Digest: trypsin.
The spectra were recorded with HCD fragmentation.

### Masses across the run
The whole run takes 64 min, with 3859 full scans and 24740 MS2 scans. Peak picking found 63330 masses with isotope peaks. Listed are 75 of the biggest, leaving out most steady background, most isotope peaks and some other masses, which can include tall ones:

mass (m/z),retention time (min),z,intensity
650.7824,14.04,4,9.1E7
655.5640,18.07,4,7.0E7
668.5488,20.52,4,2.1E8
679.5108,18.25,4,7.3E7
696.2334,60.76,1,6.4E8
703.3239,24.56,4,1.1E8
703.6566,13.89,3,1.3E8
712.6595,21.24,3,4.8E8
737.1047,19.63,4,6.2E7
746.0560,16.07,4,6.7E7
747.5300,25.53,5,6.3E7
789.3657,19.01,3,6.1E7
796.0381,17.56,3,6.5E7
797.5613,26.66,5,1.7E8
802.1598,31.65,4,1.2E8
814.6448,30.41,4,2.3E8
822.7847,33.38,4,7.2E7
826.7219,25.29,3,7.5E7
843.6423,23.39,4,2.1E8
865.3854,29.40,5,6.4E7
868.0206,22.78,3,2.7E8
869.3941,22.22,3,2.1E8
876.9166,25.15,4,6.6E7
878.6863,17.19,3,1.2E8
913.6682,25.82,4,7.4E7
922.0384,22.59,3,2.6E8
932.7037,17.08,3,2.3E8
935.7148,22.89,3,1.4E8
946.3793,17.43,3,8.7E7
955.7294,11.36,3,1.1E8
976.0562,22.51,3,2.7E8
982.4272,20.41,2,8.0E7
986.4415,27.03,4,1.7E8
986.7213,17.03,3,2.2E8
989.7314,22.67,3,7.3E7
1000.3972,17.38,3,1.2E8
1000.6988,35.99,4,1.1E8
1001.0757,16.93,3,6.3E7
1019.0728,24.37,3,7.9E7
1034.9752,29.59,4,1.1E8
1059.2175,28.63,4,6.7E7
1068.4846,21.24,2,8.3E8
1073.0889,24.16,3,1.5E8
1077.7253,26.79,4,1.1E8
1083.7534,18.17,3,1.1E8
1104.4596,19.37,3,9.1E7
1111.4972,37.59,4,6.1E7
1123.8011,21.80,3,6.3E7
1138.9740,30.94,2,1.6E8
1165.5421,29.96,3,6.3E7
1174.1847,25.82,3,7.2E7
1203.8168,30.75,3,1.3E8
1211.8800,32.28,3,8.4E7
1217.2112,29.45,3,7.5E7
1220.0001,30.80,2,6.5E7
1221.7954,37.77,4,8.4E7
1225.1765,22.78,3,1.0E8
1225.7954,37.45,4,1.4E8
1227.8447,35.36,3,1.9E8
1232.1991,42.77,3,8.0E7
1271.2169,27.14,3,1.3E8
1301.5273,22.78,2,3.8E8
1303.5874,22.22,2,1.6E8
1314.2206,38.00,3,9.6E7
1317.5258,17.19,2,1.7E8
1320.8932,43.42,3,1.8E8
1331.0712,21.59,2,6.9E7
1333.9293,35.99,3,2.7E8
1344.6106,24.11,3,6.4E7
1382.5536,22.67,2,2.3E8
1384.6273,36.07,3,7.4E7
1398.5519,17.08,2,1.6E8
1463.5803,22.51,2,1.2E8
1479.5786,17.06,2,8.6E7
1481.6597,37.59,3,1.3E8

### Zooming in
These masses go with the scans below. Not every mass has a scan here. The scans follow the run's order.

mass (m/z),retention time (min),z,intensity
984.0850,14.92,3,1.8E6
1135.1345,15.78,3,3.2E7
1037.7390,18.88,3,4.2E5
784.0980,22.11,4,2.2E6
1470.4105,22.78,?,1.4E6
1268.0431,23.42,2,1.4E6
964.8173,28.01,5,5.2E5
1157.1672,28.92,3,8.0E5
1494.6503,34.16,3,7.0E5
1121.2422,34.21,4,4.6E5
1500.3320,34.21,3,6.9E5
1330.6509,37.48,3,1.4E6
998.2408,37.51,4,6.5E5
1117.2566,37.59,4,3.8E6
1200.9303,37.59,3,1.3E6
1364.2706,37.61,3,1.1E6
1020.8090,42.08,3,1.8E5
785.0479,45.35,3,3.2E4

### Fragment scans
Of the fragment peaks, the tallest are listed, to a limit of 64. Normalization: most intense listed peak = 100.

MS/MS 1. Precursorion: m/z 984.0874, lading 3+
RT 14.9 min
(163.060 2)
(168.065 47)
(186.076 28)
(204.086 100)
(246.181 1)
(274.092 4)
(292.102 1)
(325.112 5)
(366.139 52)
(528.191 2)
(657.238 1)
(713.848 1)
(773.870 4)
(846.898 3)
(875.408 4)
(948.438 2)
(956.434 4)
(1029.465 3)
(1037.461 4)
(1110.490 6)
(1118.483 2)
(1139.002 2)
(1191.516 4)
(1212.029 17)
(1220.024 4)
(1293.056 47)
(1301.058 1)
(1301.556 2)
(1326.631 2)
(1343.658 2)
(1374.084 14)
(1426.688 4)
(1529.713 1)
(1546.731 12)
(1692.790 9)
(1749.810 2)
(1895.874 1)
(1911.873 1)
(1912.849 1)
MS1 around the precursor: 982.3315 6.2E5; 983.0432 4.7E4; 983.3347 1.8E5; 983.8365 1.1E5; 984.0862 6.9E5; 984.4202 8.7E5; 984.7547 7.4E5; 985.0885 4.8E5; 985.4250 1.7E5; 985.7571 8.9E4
Likeliest peptide: unknown

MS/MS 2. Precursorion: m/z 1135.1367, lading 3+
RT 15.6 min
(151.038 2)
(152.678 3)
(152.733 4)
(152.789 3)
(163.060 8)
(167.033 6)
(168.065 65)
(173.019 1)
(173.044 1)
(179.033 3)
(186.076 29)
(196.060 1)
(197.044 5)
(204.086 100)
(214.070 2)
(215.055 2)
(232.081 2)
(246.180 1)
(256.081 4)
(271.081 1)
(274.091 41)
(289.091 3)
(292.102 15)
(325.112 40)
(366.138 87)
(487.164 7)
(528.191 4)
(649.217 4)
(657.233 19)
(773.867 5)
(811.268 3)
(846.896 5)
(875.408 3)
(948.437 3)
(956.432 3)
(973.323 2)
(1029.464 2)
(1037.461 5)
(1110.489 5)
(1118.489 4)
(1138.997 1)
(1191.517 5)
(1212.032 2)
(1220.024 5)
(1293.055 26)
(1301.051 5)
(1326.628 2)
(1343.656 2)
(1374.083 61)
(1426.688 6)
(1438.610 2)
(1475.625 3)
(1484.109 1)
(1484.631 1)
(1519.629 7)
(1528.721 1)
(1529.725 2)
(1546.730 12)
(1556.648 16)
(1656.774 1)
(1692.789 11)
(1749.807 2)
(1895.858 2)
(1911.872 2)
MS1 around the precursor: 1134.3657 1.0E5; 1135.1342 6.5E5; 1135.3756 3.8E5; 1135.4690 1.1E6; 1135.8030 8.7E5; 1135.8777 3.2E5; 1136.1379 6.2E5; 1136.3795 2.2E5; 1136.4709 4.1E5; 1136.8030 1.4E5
Likeliest peptide: no peptide assigned

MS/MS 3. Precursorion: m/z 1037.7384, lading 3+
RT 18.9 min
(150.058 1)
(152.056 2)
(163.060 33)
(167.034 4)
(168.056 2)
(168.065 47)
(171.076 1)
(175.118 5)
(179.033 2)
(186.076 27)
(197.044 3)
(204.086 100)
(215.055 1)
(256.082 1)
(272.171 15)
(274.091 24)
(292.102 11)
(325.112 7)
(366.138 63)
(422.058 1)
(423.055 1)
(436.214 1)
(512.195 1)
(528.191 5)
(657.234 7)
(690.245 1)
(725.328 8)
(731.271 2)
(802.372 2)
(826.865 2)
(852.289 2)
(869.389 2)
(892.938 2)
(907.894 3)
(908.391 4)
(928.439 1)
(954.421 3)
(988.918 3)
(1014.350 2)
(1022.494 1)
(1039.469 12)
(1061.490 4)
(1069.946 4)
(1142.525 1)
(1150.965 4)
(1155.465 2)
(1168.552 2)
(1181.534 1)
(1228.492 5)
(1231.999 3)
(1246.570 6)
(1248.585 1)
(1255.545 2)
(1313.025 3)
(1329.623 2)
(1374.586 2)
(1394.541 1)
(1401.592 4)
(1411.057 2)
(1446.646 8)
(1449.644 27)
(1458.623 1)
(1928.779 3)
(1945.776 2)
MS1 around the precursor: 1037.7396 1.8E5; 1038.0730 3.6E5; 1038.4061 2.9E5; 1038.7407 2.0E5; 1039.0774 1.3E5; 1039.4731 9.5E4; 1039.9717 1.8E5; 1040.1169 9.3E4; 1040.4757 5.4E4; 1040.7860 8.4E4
Likeliest peptide: ANGTTYATYER, glycosylated (about 1865 Da of glycan, composition uncertain) 0.90
What each peak is:
168.065,oxonium HexNAc-2H2O
175.118,y(1)
186.076,oxonium HexNAc-H2O
204.086,oxonium HexNAc
366.138,oxonium HexHexNAc
528.191,oxonium Hex2HexNAc
725.328,Y1++
802.372,y(6)
826.865,Y2++
907.894,Y3++
908.391,Y3++ M+1
988.918,Y4++
1061.490,y(9)
1069.946,Y5++
1246.570,Y0
1449.644,Y1

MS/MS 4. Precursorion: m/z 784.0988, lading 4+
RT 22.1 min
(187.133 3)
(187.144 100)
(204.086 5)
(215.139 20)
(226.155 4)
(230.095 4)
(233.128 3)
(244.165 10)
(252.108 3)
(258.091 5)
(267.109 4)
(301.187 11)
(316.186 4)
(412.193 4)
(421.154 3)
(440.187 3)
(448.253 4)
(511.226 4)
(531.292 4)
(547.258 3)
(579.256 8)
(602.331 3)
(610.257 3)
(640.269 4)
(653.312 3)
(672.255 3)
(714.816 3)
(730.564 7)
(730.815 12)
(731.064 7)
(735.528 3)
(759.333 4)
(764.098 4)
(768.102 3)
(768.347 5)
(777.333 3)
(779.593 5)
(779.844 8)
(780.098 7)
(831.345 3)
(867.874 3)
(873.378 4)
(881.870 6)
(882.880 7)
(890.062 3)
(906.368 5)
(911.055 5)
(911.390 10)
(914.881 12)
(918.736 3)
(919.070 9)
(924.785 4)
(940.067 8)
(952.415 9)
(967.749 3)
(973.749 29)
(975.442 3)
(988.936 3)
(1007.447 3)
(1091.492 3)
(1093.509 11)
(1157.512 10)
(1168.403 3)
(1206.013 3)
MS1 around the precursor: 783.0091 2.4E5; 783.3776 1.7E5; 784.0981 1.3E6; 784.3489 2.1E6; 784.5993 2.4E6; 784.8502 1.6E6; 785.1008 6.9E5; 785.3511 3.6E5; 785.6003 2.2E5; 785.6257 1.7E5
Likeliest peptide: TLTSGGHAEHEGKPYC(+57.02)NHPC(+57.02)YSAMFGPK 0.85
What each peak is:
187.144,a(2)
215.139,b(2)
226.155,y(2)-H2O
230.095,internal PC(+57.02)-CO
244.165,y(2)
252.108,internal NH
258.091,internal PC(+57.02)
267.109,internal EH
301.187,y(3)
316.186,b(3)
421.154,internal PYC(+57.02)
448.253,y(4)
579.256,y(10)++
610.257,y(15)+++
653.312,b(13)++
672.255,internal PYC(+57.02)NH
730.564,y(26)++++
730.815,y(26)++++ M+1
731.064,y(26)++++ M+2
779.593,parent-H2O++++
779.844,parent-NH3++++
780.098,parent-NH3++++ M+1
906.368,y(15)-NH3++
911.055,y(24)+++
911.390,y(24)+++ M+1
914.881,y(15)++
940.067,y(25)+++
973.749,y(26)+++
988.936,b(18)++
1007.447,y(17)++
1157.512,y(10)

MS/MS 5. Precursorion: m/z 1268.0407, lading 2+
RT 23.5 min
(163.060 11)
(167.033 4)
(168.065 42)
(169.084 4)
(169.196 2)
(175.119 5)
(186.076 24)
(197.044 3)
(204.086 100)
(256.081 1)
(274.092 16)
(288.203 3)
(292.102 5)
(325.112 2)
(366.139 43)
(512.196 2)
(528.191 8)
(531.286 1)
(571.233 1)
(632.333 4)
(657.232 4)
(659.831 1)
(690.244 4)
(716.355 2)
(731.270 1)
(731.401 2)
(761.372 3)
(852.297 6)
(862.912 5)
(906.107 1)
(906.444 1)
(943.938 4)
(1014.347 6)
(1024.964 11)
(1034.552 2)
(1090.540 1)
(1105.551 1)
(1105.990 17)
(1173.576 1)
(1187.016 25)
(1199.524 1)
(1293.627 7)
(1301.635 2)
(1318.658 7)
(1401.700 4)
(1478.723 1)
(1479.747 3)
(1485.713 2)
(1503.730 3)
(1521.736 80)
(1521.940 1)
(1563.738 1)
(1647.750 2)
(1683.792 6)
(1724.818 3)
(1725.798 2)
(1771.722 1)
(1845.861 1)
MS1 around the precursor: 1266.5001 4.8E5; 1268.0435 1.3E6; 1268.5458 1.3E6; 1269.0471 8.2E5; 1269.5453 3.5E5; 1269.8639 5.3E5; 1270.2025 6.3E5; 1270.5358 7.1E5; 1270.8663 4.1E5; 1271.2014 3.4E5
Likeliest peptide: IDSTGNVTNELR carrying about 1216 Da of N-glycan of unsettled composition 0.90
What each peak is:
168.065,oxonium HexNAc-2H2O
175.119,y(1)
186.076,oxonium HexNAc-H2O
204.086,oxonium HexNAc
288.203,y(2)
366.139,oxonium HexHexNAc
528.191,oxonium Hex2HexNAc
531.286,y(4)
571.233,b(6)-NH3
632.333,y(5)
659.831,Y0++
731.401,y(6)
761.372,Y1++
862.912,Y2++
943.938,Y3++
1024.964,Y4++
1090.540,y(10)
1105.990,Y5++
1318.658,Y0
1521.736,Y1
1724.818,Y2

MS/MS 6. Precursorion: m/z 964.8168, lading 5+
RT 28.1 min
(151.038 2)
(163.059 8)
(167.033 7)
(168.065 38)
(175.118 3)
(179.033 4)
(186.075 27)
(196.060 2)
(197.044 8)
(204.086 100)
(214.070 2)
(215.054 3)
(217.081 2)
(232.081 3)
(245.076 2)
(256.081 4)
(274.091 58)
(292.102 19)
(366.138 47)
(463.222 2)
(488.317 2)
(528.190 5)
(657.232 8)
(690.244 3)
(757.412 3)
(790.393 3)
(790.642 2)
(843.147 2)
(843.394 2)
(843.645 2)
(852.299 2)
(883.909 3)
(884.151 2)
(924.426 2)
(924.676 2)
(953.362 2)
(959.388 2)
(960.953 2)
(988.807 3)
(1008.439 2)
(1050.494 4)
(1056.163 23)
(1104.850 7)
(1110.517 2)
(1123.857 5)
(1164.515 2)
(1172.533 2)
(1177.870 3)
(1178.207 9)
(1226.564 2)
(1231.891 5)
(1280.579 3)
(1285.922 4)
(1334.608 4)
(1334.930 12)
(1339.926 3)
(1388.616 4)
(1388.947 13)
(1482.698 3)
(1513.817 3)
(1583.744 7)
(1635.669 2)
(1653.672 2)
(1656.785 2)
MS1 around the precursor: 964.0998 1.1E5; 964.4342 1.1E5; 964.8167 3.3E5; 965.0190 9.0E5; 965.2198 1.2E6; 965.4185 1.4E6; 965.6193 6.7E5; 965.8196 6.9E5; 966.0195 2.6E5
Likeliest peptide: not identified

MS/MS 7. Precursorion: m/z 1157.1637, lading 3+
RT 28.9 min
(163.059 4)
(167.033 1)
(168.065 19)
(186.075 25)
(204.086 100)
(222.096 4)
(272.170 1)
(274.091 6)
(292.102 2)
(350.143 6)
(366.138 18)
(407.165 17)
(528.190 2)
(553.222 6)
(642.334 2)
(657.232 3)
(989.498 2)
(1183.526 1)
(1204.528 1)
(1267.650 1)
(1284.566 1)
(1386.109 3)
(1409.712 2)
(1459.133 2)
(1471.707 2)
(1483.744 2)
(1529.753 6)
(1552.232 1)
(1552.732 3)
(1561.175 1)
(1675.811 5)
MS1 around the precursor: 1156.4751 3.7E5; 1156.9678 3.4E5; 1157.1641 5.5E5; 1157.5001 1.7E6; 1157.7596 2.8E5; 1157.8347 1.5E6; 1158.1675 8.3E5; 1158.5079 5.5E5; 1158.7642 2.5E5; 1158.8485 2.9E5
Likeliest peptide: LEN(+2141.79)ITNPWSPR isolated at M+1 0.90
What each peak is:
168.065,oxonium HexNAc-2H2O
186.075,oxonium HexNAc-H2O
204.086,oxonium HexNAc
272.170,y(2)
274.091,oxonium NeuAc-H2O
292.102,oxonium NeuAc
366.138,oxonium HexHexNAc
528.190,oxonium Hex2HexNAc
642.334,y(5)
657.232,oxonium HexHexNAcNeuAc
1529.753,Y1
1675.811,Y1+Fuc

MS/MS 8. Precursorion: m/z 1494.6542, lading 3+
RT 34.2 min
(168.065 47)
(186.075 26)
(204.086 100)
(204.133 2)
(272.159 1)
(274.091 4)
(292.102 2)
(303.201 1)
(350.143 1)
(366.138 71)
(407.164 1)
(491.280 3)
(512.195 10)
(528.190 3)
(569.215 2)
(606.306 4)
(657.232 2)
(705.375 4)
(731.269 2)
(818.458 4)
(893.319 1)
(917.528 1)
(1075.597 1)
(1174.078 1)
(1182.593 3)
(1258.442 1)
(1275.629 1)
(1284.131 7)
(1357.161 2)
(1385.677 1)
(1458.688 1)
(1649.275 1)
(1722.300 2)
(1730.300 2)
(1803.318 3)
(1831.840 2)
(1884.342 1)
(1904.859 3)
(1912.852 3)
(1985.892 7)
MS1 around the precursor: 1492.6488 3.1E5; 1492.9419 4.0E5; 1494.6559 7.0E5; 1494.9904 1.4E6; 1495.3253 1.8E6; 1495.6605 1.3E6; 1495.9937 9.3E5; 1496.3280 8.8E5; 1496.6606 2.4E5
Likeliest peptide: GLTLQNSQWM(+15.99)NGTVIVDSTVGK carrying about 2118 Da of N-glycan of unsettled composition 0.90
What each peak is:
168.065,oxonium HexNAc-2H2O
186.075,oxonium HexNAc-H2O
204.086,oxonium HexNAc
204.133,y(2)
272.159,b(3)
303.201,y(3)
366.138,oxonium HexHexNAc
491.280,y(5)
512.195,oxonium HexHexNAcFuc
528.190,oxonium Hex2HexNAc
606.306,y(6)
705.375,y(7)
818.458,y(8)
917.528,y(9)
1075.597,y(11)
1182.593,Y0++
1284.131,Y1++
1357.161,Y1+Fuc++
1385.677,Y2++
1458.688,Y2+Fuc++

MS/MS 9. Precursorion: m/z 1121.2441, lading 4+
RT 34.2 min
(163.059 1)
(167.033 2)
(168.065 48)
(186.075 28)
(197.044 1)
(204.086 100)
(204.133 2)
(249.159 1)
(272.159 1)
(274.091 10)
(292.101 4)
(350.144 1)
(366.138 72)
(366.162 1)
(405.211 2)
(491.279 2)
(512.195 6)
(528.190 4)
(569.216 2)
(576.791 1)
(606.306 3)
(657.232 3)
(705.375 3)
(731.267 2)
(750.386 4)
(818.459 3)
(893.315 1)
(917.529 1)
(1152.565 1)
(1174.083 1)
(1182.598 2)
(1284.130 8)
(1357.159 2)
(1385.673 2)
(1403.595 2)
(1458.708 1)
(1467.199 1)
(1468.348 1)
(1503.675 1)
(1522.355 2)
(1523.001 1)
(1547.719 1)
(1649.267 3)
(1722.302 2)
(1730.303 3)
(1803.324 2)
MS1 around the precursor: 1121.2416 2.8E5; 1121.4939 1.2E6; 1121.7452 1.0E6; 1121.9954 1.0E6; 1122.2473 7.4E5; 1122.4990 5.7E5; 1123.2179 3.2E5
Likeliest peptide: GLTLQNSQWM(+15.99)NGTVIVDSTVGK with an N-glycan of about 2118 Da, composition not settled 0.90
What each peak is:
168.065,oxonium HexNAc-2H2O
186.075,oxonium HexNAc-H2O
204.086,oxonium HexNAc
204.133,y(2)
272.159,b(3)
366.138,oxonium HexHexNAc
491.279,y(5)
512.195,oxonium HexHexNAcFuc
528.190,oxonium Hex2HexNAc
606.306,y(6)
705.375,y(7)
818.459,y(8)
917.529,y(9)
1182.598,Y0++
1284.130,Y1++
1357.159,Y1+Fuc++
1385.673,Y2++
1458.708,Y2+Fuc++
1547.719,Y4++

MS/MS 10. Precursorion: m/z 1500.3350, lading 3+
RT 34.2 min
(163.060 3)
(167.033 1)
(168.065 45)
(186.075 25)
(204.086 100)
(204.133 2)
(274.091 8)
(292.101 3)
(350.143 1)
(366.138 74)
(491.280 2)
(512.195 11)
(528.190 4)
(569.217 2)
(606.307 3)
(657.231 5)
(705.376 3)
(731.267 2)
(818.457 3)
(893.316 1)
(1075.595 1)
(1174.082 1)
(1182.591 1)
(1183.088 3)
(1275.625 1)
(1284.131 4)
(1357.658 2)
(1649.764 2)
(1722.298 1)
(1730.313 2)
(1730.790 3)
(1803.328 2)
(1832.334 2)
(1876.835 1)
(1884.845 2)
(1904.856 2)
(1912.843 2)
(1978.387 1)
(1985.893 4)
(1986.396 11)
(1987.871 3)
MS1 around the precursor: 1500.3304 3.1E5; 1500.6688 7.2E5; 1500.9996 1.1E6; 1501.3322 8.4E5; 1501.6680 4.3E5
Likeliest peptide: none found

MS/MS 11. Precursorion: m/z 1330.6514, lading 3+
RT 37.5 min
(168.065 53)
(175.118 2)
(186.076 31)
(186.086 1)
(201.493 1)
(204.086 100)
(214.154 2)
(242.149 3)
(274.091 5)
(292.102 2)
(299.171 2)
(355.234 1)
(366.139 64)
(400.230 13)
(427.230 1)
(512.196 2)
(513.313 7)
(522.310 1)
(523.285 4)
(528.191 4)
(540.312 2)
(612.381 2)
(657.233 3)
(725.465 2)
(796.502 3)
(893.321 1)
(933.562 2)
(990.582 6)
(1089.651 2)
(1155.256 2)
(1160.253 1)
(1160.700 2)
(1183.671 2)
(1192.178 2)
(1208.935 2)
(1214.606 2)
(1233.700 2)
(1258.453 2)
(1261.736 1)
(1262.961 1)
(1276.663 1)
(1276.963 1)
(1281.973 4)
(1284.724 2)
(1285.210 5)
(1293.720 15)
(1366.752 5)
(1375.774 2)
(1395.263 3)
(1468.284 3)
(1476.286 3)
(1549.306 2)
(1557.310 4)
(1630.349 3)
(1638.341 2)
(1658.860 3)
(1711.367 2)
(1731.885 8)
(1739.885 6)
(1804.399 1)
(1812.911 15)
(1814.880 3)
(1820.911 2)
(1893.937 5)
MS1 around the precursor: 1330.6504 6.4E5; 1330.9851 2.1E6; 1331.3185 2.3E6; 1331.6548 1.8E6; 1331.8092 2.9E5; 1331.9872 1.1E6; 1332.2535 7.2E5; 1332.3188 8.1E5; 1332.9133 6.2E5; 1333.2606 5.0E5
Likeliest peptide: QLINALQINNTAVGHALVLPAGR, glycosylated (about 1607 Da of glycan, composition uncertain) 0.90
What each peak is:
168.065,oxonium HexNAc-2H2O
175.118,y(1)
186.076,oxonium HexNAc-H2O
186.086,internal NA
204.086,oxonium HexNAc
214.154,a(2)
242.149,b(2)
299.171,internal INA
355.234,b(3)
366.139,oxonium HexHexNAc
400.230,y(4)
427.230,internal NALQ
512.196,oxonium HexHexNAcFuc
513.313,y(5)
523.285,b(5)-NH3
528.191,oxonium Hex2HexNAc
540.312,b(5)
612.381,y(6)
725.465,y(7)
796.502,y(8)
933.562,y(9)
990.582,y(10)
1089.651,y(11)
1192.178,Y0++
1261.736,y(13)
1293.720,Y1++
1366.752,Y1+Fuc++
1375.774,y(14)
1395.263,Y2++
1468.284,Y2+Fuc++
1476.286,Y3++
1557.310,Y4++
1638.341,Y5++

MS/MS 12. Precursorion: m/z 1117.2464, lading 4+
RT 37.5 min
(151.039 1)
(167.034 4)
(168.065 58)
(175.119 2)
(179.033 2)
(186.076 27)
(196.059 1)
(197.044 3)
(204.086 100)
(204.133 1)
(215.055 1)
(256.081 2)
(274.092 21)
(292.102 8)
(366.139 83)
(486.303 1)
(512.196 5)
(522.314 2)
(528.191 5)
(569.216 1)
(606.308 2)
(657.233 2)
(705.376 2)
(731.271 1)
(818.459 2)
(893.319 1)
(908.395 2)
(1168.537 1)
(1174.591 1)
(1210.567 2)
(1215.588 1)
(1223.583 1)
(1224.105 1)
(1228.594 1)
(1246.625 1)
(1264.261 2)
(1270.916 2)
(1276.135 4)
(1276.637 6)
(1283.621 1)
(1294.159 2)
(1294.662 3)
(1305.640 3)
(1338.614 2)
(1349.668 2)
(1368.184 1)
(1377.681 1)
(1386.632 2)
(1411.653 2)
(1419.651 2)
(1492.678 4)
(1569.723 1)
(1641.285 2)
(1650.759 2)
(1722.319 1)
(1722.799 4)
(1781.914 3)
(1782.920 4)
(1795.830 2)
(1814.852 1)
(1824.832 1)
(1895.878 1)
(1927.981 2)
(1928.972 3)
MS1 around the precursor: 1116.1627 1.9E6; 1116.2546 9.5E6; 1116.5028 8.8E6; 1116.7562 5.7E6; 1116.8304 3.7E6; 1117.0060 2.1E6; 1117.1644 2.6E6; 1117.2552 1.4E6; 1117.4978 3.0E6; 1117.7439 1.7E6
Likeliest peptide: no reliable match

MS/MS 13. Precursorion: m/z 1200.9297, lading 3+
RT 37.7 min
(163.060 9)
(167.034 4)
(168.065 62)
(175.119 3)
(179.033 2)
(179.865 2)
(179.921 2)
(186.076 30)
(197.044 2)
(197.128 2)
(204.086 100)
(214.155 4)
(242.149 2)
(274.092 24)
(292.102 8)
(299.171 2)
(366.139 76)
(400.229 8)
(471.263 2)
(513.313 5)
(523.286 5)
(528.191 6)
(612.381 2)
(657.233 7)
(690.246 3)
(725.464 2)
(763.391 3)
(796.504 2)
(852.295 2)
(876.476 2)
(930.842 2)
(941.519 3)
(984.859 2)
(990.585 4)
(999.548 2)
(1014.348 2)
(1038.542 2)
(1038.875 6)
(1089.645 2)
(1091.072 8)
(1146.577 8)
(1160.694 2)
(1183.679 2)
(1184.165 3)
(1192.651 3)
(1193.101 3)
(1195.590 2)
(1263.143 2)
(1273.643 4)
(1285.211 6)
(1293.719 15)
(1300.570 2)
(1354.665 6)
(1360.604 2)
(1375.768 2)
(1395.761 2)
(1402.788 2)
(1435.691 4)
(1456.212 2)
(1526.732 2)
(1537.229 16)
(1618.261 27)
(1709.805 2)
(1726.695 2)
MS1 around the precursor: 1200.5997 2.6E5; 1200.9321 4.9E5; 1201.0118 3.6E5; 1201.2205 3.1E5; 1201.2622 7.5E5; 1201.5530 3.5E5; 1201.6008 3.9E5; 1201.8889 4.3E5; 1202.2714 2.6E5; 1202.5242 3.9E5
Likeliest peptide: QLINALQINNTAVGHALVLPAGR carrying about 1216 Da of N-glycan of unsettled composition, taking the precursor as the M+1 isotope peak 0.90
What each peak is:
168.065,oxonium HexNAc-2H2O
175.119,y(1)
186.076,oxonium HexNAc-H2O
204.086,oxonium HexNAc
214.155,a(2)
242.149,b(2)
299.171,internal INA
366.139,oxonium HexHexNAc
400.229,y(4)
513.313,y(5)
523.286,b(5)-NH3
528.191,oxonium Hex2HexNAc
612.381,y(6)
725.464,y(7)
796.504,y(8)
990.585,y(10)
1038.542,Y4+++
1038.875,Y4+++ M+1
1089.645,y(11)
1160.694,y(12)
1293.719,Y1++
1375.768,y(14)

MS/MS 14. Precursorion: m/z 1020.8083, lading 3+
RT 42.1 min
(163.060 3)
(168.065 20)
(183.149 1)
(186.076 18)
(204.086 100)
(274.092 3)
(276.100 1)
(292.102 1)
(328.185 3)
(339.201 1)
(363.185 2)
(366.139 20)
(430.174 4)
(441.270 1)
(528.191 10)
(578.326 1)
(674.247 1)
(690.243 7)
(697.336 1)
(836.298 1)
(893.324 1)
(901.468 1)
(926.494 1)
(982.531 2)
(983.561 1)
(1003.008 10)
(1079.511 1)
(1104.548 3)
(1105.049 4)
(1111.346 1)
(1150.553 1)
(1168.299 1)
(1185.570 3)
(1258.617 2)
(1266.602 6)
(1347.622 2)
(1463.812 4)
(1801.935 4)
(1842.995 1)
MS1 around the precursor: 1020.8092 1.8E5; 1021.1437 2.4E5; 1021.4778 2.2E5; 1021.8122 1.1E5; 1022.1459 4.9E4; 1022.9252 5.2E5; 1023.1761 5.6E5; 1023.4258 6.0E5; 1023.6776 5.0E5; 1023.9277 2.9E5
Likeliest peptide: VIDLWDLAQSANLTDK carrying about 1257 Da of N-glycan of unsettled composition, taking the precursor as the M+1 isotope peak 0.90
What each peak is:
168.065,oxonium HexNAc-2H2O
186.076,oxonium HexNAc-H2O
204.086,oxonium HexNAc
328.185,b(3)
363.185,y(3)
366.139,oxonium HexHexNAc
441.270,b(4)
528.191,oxonium Hex2HexNAc
901.468,Y0++
926.494,b(8)
1003.008,Y1++
1104.548,Y2++
1105.049,Y2++ M+1
1185.570,Y3++
1266.602,Y4++
1347.622,Y5++
1801.935,Y0

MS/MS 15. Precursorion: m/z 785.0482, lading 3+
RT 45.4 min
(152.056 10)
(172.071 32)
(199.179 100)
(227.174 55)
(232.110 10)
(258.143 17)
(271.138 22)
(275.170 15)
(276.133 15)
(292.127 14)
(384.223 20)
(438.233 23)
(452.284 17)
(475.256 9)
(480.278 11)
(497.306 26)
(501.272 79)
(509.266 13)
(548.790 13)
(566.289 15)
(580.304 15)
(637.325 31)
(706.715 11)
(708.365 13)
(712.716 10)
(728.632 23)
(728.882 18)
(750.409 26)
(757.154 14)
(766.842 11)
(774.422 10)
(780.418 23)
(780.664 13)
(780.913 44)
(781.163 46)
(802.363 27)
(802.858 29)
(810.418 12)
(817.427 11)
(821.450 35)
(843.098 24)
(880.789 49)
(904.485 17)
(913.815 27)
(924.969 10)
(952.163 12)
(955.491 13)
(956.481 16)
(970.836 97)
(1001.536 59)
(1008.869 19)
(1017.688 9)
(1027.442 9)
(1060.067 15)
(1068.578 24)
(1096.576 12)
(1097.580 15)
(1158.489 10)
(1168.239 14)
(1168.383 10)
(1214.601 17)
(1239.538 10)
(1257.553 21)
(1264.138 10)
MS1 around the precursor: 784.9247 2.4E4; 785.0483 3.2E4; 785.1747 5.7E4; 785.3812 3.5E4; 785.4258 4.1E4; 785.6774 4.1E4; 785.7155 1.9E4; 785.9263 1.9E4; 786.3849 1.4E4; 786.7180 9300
Likeliest peptide: GGGYGSTQATFMVFQALAQYQK 0.99
What each peak is:
172.071,b(3)
258.143,y(2)-NH3
275.170,y(2)
384.223,internal QALA
438.233,y(3)
475.256,y(8)++
548.790,y(9)++
566.289,y(4)
637.325,y(5)
750.409,y(6)
821.450,y(7)
1027.442,b(11)
1096.576,y(9)
1097.580,y(9) M+1
1158.489,b(12)
1239.538,b(13)-H2O
1257.553,b(13)

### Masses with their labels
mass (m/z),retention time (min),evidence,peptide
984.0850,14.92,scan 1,unknown
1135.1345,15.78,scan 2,unknown
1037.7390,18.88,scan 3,"ANGTTYATYER with an N-glycan of about 1865 Da, composition not settled"
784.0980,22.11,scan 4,TLTSGGHAEHEGKPYC(+57.02)NHPC(+57.02)YSAMFGPK
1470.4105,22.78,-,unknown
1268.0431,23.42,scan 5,IDSTGNVTNELR carrying about 1216 Da of N-glycan of unsettled composition
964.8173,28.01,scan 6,unknown
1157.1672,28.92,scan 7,LEN(+2141.79)ITNPWSPR isolated at M+1
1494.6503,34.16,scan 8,"GLTLQNSQWM(+15.99)NGTVIVDSTVGK, glycosylated (about 2118 Da of glycan, composition uncertain)"
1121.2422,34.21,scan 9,GLTLQNSQWM(+15.99)NGTVIVDSTVGK carrying about 2118 Da of N-glycan of unsettled composition
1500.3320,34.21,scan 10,unknown
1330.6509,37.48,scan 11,"QLINALQINNTAVGHALVLPAGR, glycosylated (about 1607 Da of glycan, composition uncertain)"
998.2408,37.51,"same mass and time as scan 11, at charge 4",QLINALQINNTAVGHALVLPAGR plus an N-glycan near 1607 Da; its composition is open
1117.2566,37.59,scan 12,unknown
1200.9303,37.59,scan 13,"QLINALQINNTAVGHALVLPAGR, glycosylated (about 1216 Da of glycan, composition uncertain), taking the precursor as the M+1 isotope peak"
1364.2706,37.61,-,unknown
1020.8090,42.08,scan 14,"VIDLWDLAQSANLTDK with an N-glycan of about 1257 Da, composition not settled, taking the precursor as the M+1 isotope peak"
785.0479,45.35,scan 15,GGGYGSTQATFMVFQALAQYQK